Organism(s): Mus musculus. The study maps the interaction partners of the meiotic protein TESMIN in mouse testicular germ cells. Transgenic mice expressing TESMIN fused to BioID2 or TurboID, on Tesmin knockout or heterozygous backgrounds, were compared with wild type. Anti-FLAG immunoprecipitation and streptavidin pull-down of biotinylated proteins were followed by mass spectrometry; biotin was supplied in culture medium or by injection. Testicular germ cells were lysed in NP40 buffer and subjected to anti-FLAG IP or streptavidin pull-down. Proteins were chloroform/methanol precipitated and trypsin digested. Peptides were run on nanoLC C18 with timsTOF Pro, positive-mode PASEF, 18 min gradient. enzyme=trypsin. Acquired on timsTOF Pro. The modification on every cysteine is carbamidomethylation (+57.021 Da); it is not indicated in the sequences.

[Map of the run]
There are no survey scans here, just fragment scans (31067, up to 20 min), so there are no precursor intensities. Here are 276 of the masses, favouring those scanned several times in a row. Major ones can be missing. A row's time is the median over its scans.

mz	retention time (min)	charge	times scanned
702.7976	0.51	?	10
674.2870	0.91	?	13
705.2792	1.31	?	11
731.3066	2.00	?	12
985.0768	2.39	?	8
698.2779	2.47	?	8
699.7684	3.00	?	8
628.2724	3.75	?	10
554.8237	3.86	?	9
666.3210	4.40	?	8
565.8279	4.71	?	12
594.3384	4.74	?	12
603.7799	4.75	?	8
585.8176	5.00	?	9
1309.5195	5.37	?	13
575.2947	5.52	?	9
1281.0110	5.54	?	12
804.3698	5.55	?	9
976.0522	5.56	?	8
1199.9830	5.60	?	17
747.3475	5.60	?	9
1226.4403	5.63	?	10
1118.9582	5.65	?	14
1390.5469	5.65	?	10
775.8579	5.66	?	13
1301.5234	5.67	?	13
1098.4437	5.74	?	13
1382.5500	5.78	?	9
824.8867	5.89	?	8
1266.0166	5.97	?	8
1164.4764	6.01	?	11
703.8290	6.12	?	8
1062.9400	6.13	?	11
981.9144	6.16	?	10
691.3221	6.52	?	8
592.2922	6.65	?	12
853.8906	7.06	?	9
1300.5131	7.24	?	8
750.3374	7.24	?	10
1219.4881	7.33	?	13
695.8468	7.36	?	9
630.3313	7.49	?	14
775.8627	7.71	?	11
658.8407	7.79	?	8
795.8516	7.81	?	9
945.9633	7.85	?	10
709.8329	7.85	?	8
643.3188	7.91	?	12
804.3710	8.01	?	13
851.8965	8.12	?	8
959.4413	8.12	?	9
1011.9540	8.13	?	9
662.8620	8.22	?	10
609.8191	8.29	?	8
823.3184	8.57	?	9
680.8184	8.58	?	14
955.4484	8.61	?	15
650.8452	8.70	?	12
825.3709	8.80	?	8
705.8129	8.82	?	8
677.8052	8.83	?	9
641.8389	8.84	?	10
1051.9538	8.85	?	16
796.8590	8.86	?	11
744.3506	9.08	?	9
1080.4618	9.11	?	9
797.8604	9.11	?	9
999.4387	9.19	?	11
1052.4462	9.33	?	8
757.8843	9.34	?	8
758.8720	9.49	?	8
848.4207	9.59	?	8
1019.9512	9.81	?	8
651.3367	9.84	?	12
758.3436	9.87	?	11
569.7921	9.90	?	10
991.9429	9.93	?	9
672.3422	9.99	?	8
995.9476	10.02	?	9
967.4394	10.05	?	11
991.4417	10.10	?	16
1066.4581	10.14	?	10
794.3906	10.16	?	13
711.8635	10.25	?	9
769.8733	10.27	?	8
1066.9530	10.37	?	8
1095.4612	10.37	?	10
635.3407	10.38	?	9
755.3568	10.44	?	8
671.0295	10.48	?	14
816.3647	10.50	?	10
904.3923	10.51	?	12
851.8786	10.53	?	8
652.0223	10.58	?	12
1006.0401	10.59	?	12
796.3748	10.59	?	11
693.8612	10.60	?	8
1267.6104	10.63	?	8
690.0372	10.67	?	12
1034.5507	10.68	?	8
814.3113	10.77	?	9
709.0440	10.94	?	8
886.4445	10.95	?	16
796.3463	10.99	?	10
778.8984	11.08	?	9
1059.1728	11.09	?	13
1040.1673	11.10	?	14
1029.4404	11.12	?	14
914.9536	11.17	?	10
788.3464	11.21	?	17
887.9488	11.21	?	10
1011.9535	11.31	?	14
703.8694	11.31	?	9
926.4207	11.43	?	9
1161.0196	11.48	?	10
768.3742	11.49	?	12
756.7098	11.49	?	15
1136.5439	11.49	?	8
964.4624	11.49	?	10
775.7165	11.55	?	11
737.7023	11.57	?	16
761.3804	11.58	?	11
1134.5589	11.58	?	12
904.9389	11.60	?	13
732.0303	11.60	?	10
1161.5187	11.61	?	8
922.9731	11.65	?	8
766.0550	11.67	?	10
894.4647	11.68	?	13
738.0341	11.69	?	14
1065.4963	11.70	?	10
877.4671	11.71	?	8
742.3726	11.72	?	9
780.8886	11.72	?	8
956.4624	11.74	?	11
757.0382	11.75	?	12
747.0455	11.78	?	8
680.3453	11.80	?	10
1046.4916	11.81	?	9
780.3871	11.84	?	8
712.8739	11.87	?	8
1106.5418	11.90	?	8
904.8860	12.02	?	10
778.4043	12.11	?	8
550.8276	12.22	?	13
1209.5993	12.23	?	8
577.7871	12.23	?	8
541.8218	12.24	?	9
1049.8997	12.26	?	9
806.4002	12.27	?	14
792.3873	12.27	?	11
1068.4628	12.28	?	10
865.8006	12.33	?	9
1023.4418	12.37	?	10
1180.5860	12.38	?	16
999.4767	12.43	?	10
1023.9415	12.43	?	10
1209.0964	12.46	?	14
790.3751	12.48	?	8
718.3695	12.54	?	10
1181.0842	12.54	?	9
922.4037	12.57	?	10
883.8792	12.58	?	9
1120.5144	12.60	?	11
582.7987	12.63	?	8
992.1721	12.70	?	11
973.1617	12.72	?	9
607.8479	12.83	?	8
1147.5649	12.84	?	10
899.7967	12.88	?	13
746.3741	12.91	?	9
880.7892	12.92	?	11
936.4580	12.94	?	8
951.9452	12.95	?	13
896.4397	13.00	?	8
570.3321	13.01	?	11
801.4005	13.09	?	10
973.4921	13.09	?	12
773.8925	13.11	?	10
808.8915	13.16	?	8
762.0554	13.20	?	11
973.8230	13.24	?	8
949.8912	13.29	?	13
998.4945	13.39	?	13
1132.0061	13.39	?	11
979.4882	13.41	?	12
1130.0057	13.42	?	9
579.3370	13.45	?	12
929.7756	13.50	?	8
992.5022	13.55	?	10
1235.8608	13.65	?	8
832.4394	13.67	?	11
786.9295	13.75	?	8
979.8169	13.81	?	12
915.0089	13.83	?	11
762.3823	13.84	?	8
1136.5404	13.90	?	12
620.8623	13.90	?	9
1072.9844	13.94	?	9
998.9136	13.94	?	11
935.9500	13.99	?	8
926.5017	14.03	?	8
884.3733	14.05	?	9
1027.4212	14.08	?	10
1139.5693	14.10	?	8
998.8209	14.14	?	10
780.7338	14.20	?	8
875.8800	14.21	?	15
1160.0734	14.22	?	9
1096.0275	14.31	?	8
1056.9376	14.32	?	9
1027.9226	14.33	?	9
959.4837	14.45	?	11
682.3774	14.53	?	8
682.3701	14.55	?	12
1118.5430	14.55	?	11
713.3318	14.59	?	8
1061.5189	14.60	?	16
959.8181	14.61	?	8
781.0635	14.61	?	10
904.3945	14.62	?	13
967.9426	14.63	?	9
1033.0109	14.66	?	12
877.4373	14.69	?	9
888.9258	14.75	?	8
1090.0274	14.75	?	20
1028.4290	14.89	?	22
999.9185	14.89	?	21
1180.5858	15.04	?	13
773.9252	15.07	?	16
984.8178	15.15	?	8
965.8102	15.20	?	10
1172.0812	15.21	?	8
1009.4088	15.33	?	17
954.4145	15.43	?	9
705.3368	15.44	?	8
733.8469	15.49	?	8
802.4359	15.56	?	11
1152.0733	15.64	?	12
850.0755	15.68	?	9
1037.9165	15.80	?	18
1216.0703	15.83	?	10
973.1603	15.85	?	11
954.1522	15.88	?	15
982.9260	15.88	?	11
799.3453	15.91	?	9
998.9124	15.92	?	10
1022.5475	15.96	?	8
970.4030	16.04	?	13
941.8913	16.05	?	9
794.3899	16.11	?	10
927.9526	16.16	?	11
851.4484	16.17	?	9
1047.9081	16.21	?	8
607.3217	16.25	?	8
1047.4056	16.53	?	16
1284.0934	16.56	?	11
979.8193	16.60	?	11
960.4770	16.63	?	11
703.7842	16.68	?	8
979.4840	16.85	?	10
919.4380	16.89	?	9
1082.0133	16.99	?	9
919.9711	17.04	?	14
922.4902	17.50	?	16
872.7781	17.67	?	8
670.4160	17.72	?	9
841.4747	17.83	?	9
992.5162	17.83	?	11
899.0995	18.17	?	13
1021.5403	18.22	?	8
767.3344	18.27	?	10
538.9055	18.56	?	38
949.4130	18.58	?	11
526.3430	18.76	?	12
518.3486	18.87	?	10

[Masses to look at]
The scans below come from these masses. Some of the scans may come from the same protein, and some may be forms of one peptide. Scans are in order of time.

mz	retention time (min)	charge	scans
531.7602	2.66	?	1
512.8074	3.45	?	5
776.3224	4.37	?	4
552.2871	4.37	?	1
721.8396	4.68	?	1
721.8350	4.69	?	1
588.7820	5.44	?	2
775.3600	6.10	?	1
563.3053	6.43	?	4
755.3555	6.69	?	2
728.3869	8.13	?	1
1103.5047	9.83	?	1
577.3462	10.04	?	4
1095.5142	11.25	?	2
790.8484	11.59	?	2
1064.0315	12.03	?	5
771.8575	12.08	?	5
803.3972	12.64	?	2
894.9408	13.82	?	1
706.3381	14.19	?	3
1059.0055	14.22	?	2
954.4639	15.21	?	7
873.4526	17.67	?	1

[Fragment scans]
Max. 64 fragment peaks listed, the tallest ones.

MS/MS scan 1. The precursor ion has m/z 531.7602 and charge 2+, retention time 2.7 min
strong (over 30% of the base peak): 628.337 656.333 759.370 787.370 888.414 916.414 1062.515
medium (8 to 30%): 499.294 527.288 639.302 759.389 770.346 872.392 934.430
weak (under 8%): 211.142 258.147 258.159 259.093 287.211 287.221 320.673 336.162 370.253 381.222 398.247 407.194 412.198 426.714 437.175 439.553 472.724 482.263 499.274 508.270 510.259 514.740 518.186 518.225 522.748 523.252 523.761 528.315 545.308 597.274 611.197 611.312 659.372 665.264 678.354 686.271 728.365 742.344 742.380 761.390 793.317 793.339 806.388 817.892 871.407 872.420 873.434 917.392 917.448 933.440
Peptide: RIQEEMEK - 90%
Marked peaks: {"b5+": 656.333, "prec+": 1062.515, "b6+": 787.370, "b7+": 916.414, "a5+": 628.337, "y7-H2O+": 888.414, "b4+": 527.288, "b5-NH3+": 639.302, "b6-NH3+": 770.346, "a4+": 499.294, "b3+": 398.247, "b4-NH3+": 510.259, "a3+": 370.253, "prec-NH3++": 523.252, "y2-H2O+": 258.147, "y3+": 407.194, "prec-H2O++": 522.748, "b3-NH3+": 381.222, "y4-H2O+": 518.225, "int EE": 259.093, "int QEEM": 518.186, "y6+": 793.339, "y5+": 665.264}

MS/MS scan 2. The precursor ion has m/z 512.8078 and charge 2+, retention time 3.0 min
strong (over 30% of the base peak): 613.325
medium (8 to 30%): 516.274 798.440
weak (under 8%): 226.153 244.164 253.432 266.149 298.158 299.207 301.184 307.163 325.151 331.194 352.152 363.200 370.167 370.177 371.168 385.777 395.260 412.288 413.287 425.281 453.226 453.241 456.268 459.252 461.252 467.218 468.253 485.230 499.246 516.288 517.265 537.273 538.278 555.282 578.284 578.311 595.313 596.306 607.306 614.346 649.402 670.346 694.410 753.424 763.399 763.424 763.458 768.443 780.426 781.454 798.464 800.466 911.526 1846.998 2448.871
Peptide: KPVIATNGPK - 50%; alternatively anything else - 50%
Marked peaks: {"y5+": 516.274, "y2+": 244.164, "b8+": 781.454, "b2+": 226.153, "y5-NH3+": 499.246, "y3+": 301.184}

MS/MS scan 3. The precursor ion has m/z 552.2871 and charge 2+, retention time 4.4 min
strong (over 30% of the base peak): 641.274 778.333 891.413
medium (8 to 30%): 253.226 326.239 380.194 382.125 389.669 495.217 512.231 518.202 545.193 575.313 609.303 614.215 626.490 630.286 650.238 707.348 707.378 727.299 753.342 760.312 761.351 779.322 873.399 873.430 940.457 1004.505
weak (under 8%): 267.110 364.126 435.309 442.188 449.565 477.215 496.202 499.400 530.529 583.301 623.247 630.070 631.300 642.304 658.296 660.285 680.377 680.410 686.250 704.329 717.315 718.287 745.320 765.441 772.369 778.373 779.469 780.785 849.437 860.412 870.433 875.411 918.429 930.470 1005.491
Peptide: VILHEDYSK - 99%
Marked peaks: {"y6+": 778.333, "y7+": 891.413, "y5+": 641.274, "y4+": 512.231, "y8+": 1004.505, "int HEDY": 545.193, "y6-H2O+": 760.312, "int LHED": 495.217, "y6++": 389.669, "int LHE": 380.194, "b6+": 707.378, "b3+": 326.239, "y7-H2O+": 873.399, "b7+": 870.433}

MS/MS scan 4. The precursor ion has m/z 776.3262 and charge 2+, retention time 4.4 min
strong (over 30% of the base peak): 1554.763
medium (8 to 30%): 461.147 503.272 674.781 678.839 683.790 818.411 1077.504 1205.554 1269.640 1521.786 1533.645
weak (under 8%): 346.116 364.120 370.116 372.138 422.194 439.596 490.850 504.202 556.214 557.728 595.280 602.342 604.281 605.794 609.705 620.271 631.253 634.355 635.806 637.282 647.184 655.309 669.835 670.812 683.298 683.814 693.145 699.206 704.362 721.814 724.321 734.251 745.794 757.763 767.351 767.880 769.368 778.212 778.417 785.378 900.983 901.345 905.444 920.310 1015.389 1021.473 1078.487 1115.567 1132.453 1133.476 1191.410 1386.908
Peptide: DACQGDSGGALVCNK - 90%
Marked peaks: {"y8+": 818.411, "y11+": 1077.504, "y13-NH3++": 674.781, "y12+": 1205.554, "y13++": 683.298, "y9+": 905.444, "b11-NH3+": 1015.389, "y6+": 704.362, "b7+": 734.251}

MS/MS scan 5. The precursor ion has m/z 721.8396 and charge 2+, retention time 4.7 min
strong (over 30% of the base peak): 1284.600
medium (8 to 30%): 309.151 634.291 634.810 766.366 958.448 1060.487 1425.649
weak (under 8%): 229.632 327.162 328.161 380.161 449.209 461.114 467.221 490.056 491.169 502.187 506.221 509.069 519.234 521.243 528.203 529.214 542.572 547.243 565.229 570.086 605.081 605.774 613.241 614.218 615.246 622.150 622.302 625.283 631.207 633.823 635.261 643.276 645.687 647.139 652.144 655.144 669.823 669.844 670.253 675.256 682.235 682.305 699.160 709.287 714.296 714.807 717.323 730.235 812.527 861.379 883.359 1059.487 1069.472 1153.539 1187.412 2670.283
Peptide: ASPQTPNIDENEK - 90%
Marked peaks: {"y11+": 1284.600, "y8+": 958.448, "int PQT-H2O": 309.151, "y11-NH3++": 634.291, "int PQT": 327.162, "y9+": 1059.487, "y9-H2O++": 521.243, "b5-H2O+": 467.221, "y7+": 861.379, "y4+": 519.234}

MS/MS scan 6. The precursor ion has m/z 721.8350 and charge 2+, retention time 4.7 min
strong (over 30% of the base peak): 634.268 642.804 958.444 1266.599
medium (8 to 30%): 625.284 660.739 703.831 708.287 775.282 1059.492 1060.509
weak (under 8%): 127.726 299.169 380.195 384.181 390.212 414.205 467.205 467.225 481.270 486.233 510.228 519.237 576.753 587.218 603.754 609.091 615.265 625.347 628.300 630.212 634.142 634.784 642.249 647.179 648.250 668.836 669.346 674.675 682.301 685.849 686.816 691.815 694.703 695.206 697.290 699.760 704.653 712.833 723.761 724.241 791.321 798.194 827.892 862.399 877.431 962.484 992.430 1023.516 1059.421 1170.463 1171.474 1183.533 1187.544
Same precursor as scan 5 and at about the same time. Recurring here: that scan's y4+, y8+ and y9+.
Peptide: ASPQTPNIDENEK - 99%
Marked peaks: {"y11++": 642.804, "y8+": 958.444, "y11-H2O+": 1266.599, "y5+": 634.268, "y9+": 1059.492, "b5-H2O+": 467.225, "y4+": 519.237, "prec-H2O++": 712.833, "y10+": 1187.544, "b4+": 384.181}

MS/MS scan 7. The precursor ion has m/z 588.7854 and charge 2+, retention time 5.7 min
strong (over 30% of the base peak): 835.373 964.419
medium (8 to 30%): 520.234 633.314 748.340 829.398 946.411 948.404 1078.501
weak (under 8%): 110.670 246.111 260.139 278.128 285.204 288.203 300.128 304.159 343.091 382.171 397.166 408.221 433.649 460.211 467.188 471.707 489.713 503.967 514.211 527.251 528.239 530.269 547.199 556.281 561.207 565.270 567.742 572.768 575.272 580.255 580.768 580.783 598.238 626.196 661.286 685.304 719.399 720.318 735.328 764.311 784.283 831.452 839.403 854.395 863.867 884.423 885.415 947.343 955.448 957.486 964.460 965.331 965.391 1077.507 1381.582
Peptide: VLESDLSEER - 99%
Marked peaks: {"y8+": 964.419, "y7+": 835.373, "y6+": 748.340, "y8-H2O+": 946.411, "y5+": 633.314, "y4+": 520.234, "y9+": 1077.507, "y2+": 304.159}

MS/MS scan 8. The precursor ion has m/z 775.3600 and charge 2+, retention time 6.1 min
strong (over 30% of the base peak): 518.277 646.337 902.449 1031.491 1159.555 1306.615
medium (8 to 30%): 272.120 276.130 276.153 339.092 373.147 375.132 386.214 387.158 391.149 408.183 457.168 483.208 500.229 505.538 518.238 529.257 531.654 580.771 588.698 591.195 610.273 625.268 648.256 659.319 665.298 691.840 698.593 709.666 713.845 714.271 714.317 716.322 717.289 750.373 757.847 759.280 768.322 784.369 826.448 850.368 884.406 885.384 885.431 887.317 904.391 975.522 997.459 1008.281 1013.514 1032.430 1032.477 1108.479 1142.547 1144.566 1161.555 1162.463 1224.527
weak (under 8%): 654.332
Peptide: DQFQEQQQELEK - 99%
Marked peaks: {"y10+": 1306.615, "y7+": 902.449, "y8+": 1031.491, "y5+": 646.337, "y4+": 518.277, "y9+": 1159.555, "y7-NH3+": 885.431, "b5+": 648.256, "int QELE": 500.229, "b8+": 1032.430, "b3-H2O+": 373.147, "y2+": 276.153, "int QF": 276.130}

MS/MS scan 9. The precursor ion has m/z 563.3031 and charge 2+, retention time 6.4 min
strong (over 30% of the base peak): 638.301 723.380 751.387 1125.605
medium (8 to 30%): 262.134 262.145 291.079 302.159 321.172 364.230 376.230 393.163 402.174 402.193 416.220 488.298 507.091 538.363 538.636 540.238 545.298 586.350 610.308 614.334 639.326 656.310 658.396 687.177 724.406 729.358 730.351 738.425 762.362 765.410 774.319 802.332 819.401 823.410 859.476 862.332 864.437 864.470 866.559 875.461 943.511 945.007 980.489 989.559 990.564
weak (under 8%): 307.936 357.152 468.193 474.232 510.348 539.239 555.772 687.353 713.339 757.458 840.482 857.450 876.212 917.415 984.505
Peptide: HICGAVLIDK - 98%
Marked peaks: {"prec+": 1125.605, "b7+": 751.387, "b6+": 638.301, "y8+": 875.461, "y6+": 658.396, "y4+": 488.298, "b3-H2O+": 393.163, "b8+": 864.470, "y2+": 262.134, "a6+": 610.308, "y8-H2O+": 857.450, "b4+": 468.193, "b5+": 539.239}

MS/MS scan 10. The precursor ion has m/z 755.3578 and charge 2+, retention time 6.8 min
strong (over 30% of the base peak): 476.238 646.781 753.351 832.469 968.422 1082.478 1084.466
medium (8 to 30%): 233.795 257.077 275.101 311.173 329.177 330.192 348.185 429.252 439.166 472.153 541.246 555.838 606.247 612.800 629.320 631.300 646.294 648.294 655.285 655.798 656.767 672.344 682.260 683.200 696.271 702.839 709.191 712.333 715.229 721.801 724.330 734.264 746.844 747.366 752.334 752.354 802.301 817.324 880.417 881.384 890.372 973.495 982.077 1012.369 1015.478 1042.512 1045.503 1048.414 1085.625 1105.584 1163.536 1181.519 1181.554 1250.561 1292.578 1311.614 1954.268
Peptide: SLQVNSEEFQNSK - 99%
Marked peaks: {"y8+": 968.422, "y9+": 1082.478, "y11-NH3++": 646.781, "y4+": 476.238, "y10+": 1181.554, "b3+": 329.177, "y6+": 752.354, "y11-H2O++": 646.294, "y11-NH3+": 1292.578, "prec-NH3++": 746.844, "y3+": 348.185, "y10-H2O+": 1163.536, "b6+": 629.320, "b3-H2O+": 311.173, "y12-H2O++": 702.839, "y7+": 881.384}

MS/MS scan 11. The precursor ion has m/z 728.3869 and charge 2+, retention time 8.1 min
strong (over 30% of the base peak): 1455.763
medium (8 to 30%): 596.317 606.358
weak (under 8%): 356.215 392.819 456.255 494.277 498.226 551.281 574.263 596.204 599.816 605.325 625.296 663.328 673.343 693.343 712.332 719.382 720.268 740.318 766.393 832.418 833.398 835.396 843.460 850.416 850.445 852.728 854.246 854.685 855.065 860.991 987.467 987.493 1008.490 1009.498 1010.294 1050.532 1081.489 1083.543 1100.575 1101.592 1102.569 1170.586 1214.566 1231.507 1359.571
Peptide: LEIIHGTEDLSTK - 90%
Marked peaks: {"prec+": 1455.763, "b5+": 606.358, "y9+": 987.467, "y8+": 850.416, "y12-NH3++": 663.328, "prec-H2O++": 719.382, "y8-NH3+": 833.398, "y10-NH3+": 1083.543, "b3+": 356.215, "b9+": 1008.490}

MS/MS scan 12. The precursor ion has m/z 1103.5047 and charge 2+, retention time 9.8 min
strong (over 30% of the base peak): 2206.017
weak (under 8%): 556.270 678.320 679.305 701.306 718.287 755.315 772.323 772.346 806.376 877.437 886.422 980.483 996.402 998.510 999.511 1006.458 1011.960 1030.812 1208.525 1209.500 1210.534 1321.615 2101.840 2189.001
Peptide: IAQNESELISDEAQGDM[+15.9949]ALR - 90%
Marked peaks: {"prec+": 2206.017, "y11+": 1208.525, "y7+": 806.376, "y6+": 678.320, "b7+": 772.346, "b9+": 998.510, "y12+": 1321.615, "b5+": 556.270, "y9+": 1006.458, "b7-NH3+": 755.315}

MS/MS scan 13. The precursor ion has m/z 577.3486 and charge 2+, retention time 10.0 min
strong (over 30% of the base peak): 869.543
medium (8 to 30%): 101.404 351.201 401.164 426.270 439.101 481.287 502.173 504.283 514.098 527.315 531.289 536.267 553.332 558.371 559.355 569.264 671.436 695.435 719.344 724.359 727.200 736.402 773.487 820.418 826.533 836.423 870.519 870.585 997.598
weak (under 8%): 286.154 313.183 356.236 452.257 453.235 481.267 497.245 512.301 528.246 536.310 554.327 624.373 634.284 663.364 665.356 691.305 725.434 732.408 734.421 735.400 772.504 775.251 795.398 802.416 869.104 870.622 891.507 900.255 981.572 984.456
Peptide: GVQPTILQAVK - 95%
Marked peaks: {"y8+": 869.543, "y8-H2O++": 426.270, "y6+": 671.436, "y9+": 997.598, "y5+": 558.371, "int PTILQ": 553.332, "b9-NH3+": 891.507, "y7+": 772.504, "int PTILQA": 624.373}

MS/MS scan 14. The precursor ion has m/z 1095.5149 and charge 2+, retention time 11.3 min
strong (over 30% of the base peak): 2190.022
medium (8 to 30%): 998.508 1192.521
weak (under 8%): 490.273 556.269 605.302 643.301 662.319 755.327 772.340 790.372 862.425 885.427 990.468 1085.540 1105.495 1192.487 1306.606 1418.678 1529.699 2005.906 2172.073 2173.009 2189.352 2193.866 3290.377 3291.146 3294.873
Compared with scan 12, this peptide measures about 15.98 Da lighter. Shared peaks include that scan's b5+, b7+ and b9+. Shifted by that mass: that scan's y9+ to 990.468, y11+ to 1192.521.
Peptide: IAQNESELISDEAQGDMALR - 99%
Marked peaks: {"prec+": 2190.022, "y11+": 1192.521, "b9+": 998.508, "b8+": 885.427, "y6+": 662.319, "y18+": 2005.906, "b7+": 772.340, "y10+": 1105.495, "b10+": 1085.540, "b6+": 643.301, "y7+": 790.372, "b5+": 556.269, "y13+": 1418.678, "y4+": 490.273, "y14-H2O+": 1529.699, "b7-NH3+": 755.327, "y5+": 605.302, "y9+": 990.468}

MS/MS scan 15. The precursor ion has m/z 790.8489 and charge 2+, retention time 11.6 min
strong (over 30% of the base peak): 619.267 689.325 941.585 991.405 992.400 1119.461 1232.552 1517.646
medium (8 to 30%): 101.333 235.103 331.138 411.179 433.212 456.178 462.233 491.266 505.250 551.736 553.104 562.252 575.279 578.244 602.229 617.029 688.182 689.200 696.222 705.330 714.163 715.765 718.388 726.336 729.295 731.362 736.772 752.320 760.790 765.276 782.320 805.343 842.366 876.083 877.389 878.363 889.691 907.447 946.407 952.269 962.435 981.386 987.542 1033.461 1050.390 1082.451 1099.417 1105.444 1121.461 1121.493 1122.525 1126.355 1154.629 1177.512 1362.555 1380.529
Peptide: NSFLQDAWGEEER - 99%
Marked peaks: {"y5+": 619.267, "y10+": 1232.552, "y8+ M+1": 992.400, "y8+": 991.405, "y9+": 1119.461, "y6+": 805.343, "b6+": 705.330, "y4+": 562.252, "b3-H2O+": 331.138, "b4+": 462.233, "b8+": 962.435, "y3+": 433.212, "y9-NH3++": 551.736}

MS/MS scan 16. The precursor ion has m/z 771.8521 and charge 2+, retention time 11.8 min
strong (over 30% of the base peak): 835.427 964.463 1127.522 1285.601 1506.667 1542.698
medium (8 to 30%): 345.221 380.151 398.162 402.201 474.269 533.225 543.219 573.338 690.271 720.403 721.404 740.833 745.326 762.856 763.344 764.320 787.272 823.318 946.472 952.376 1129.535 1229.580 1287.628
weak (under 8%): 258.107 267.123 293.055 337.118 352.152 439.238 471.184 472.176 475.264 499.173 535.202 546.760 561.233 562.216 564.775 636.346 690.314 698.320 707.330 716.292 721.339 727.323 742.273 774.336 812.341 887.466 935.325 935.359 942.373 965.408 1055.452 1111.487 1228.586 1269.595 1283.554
Peptide: EQGTYEDFVEGLR - 99%
Marked peaks: {"y7+": 835.427, "y8+": 964.463, "prec+": 1542.698, "y9+": 1127.522, "y11+": 1285.601, "y5+": 573.338, "prec-NH3++": 763.344, "y3+": 345.221, "prec-H2O++": 762.856, "y4+": 474.269, "b6-H2O+": 690.271, "y6+": 720.403, "y8-H2O+": 946.472, "y10+ M+1": 1229.580, "b8-H2O+": 952.376, "b7+": 823.318, "b4-H2O+": 398.162, "b2+": 258.107, "y10+": 1228.586, "y12-H2O++": 698.320, "b5-NH3+": 562.216, "y12++": 707.330, "b5-H2O+": 561.233}

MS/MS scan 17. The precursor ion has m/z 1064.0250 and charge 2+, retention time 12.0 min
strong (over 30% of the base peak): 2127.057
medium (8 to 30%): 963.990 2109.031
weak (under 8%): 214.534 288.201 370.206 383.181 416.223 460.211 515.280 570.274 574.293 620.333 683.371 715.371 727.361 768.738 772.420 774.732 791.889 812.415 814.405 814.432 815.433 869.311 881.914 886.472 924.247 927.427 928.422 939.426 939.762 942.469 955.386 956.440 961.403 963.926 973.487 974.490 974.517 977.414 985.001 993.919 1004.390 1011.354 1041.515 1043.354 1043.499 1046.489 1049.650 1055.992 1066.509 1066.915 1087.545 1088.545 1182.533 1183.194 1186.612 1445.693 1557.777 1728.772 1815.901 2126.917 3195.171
Peptide: AEIGQAIEEVNSNNQELLR - 90%
Marked peaks: {"prec+": 2127.057, "y17++": 963.990, "b7+": 683.371, "y7+": 886.472, "b8+": 812.415, "y9+ M+1": 1088.545, "y6+": 772.420, "y9+": 1087.545, "y2+": 288.201, "y8+": 973.487, "y10+": 1186.612, "b6+": 570.274, "y13+": 1557.777}

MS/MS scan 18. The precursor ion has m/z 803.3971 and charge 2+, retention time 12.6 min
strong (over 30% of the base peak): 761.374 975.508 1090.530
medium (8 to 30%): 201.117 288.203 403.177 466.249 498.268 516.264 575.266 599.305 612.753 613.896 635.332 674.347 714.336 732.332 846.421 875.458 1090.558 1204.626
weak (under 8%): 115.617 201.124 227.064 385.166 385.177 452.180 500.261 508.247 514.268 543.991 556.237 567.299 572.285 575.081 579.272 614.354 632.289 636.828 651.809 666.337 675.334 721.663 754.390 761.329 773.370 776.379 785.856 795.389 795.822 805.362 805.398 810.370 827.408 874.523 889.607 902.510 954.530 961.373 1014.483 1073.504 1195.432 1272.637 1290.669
Peptide: DLSSIDTLSVDGDIR - 99%
Marked peaks: {"y7+": 761.374, "y10+": 1090.530, "y9+": 975.508, "b7-H2O+": 714.336, "y2+": 288.203, "b7+": 732.332, "y6+": 674.347, "b5+": 516.264, "b4+": 403.177, "y12+": 1290.669, "a2+": 201.124, "b8-H2O+": 827.408, "y12-H2O++": 636.828, "y12-H2O+": 1272.637, "y10-NH3+": 1073.504, "b4-H2O+": 385.177}

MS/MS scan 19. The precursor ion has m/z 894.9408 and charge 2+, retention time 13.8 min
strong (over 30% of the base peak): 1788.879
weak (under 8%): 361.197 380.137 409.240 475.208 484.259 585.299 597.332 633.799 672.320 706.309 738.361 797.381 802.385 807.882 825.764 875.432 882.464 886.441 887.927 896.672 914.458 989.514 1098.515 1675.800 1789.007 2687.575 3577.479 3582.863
Peptide: IPICTSEISDIQAWR - 90%
Marked peaks: {"prec+": 1788.879, "y14+": 1675.800, "y7+": 875.432, "b8+": 914.458, "b5+": 585.299, "y2+": 361.197, "b4+": 484.259, "b10-H2O+": 1098.515, "prec-NH3++": 886.441}

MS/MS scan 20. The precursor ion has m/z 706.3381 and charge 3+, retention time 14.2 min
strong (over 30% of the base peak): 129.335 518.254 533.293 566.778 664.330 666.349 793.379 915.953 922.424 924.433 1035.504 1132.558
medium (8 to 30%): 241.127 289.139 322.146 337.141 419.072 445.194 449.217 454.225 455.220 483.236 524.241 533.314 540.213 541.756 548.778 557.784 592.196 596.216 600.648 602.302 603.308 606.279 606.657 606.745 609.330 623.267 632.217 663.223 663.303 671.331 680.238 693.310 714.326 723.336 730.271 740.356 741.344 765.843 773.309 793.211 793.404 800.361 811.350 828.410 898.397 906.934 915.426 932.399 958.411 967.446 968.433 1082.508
Peptide: ANTPAADVSSAPLEEMASSLR - 90%
Marked peaks: {"y10+": 1132.558, "y10++": 566.778, "y8+": 922.424, "y6+": 664.330, "y7+": 793.379, "y18++": 915.953, "y9+": 1035.504, "y9++": 518.254, "y10-H2O++": 557.784, "b11-NH3+": 968.433, "b7-H2O+": 623.267, "b8-NH3+": 723.336, "y18-H2O++": 906.934, "y11++": 602.302, "b8+": 740.356, "b5+": 455.220, "int PAADV": 454.225, "b11-H2O+": 967.446, "b12+": 1082.508, "y5+": 533.314}

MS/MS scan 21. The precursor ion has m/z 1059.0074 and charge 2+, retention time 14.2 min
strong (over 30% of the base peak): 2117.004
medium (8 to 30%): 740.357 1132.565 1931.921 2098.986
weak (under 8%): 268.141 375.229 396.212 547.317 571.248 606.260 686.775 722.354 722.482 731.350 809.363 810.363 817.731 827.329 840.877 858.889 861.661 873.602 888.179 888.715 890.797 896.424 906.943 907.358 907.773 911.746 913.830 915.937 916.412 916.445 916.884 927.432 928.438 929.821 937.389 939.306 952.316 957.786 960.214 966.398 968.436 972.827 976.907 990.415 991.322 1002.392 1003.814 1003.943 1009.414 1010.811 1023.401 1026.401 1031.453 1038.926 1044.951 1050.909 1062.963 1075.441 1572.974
The same neutral mass as scan 20, in a different charge state and at about the same time. The peaks in common include scan 20's b8+, y10+ and y18++.
Peptide: ANTPAADVSSAPLEEMASSLR - 90%
Marked peaks: {"prec+": 2117.004, "y10+": 1132.565, "b8+": 740.357, "y19+": 1931.921, "y18++ M+1": 916.445, "y18++": 915.937, "b9-NH3+": 810.363, "b11-NH3+": 968.436, "y17-NH3++": 858.889, "b9-H2O+": 809.363, "y18-H2O++": 906.943, "y3+": 375.229, "b8-H2O+": 722.354, "b10-H2O+": 896.424}

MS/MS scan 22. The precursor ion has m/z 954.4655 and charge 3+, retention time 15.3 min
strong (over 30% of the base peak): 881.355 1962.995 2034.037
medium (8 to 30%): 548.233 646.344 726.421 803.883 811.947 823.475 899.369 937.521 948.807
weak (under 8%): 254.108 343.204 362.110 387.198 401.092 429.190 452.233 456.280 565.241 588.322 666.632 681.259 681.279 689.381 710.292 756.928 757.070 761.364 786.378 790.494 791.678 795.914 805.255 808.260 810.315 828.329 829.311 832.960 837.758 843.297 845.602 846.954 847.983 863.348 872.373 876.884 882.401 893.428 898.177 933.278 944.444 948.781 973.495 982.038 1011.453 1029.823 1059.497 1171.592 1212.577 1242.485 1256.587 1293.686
Peptide: SVTDYDFAPFLNNSPQQNPAAQLPAR - 90%
Marked peaks: {"y18+": 1962.995, "b8-H2O+": 881.355, "y19+": 2034.037, "y8+": 823.475, "b8+": 899.369, "y9+": 937.521, "y7+": 726.421, "b5-H2O+": 548.233, "b7-H2O+": 810.315, "b11+": 1256.587, "b6+": 681.279, "y3+": 343.204, "prec-NH3+++": 948.781, "b7+": 828.329, "y18-NH3++": 973.495}

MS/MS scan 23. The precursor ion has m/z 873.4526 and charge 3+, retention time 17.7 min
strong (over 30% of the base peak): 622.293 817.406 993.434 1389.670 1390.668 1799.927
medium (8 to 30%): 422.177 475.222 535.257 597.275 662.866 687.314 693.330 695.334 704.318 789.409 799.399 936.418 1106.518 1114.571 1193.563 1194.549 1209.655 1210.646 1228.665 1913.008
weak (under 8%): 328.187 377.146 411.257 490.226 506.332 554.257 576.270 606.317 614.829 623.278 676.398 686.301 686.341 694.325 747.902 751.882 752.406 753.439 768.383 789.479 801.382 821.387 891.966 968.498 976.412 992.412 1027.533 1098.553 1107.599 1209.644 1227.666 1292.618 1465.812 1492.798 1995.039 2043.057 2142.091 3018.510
Peptide: DILM[+15.9949]TQTPLSLPVSLGDQASISCR - 90%
Marked peaks: {"y9+": 993.434, "y17+": 1799.927, "y5+": 622.293, "y13+": 1389.670, "y3+": 422.177, "y8+": 936.418, "y13++": 695.334, "y10+": 1106.518, "y4+": 535.257, "y11++": 597.275, "y6+": 693.330, "y11+": 1193.563, "y7+": 821.387, "int PLSL": 411.257, "int LM[+15.9949]TQ": 490.226, "y12+": 1292.618, "y14++": 751.882, "int M[+15.9949]TQ": 377.146, "b7-H2O+": 801.382, "b10-H2O+": 1098.553, "y9-NH3+": 976.412, "y13-H2O++": 686.341}

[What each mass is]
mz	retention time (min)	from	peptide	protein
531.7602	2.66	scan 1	RIQEEMEK	Myo6
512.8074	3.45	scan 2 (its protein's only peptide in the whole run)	KPVIATNGPK (only a guess)	Ankrd34b, if the peptide is right (rests on one peptide)
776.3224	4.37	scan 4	DACQGDSGGALVCNK	Prss52
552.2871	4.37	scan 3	VILHEDYSK	Prss39
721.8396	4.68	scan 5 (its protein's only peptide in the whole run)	ASPQTPNIDENEK	Predicted gene 3486 (L7N2D0) (rests on one peptide)
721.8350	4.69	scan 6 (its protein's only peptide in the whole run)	ASPQTPNIDENEK	Predicted gene 3486 (L7N2D0) (rests on one peptide)
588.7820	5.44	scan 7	VLESDLSEER	Ccdc30
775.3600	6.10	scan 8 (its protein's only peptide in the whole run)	DQFQEQQQELEK	Pcnt (rests on one peptide)
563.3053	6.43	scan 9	HICGAVLIDK	Prss39 (or a close relative)
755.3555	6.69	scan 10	SLQVNSEEFQNSK	Ccdc30
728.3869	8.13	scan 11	LEIIHGTEDLSTK	Prss52
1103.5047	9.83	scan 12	IAQNESELISDEAQGDM[+15.9949]ALR	Myo6
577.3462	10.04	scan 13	GVQPTILQAVK	Prss52
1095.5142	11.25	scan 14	IAQNESELISDEAQGDMALR	Myo6
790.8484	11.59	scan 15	NSFLQDAWGEEER	Lgals8
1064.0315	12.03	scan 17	AEIGQAIEEVNSNNQELLR	Kifc3
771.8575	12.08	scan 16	EQGTYEDFVEGLR	Myl4
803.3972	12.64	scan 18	DLSSIDTLSVDGDIR	Lgals8
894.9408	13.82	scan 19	IPICTSEISDIQAWR	Prss52
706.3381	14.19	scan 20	ANTPAADVSSAPLEEMASSLR	Prss39
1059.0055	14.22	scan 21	ANTPAADVSSAPLEEMASSLR	Prss39
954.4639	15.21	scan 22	SVTDYDFAPFLNNSPQQNPAAQLPAR	Myo6
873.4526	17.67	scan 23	DILM[+15.9949]TQTPLSLPVSLGDQASISCR	a variant or close relative of IgE L chain kappa (A0A0D5ZY64)

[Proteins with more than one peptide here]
- Scans 1, 12, 14 and 22: 3 peptides of Unconventional myosin-VI (Myo6, Q64331). These scans cover residues 928-935, 1016-1035 and 1110-1135 of its 1262 residues.
- Scans 3, 9, 20 and 21: 3 peptides of Inactive serine protease 39 (Prss39, O70169). These scans cover residues 91-100, 143-151 and 312-332 of its 367 residues. 1 of the peptides could also come from a close relative.
- Scans 4, 11, 13 and 19: 4 peptides of Serine protease 52 (Prss52, Q9D9M0). These scans cover residues 106-118, 159-173, 189-199 and 230-244 of its 321 residues.
- Scans 7 and 10: 2 peptides of Coiled-coil domain containing 30 (Ccdc30, A0A571BEJ8). These scans cover residues 25-34 and 50-62 of its 711 residues.
- Scans 15 and 18: 2 peptides of Galectin-8 (Lgals8, Q9JL15). These scans cover residues 241-253 and 295-309 of its 316 residues.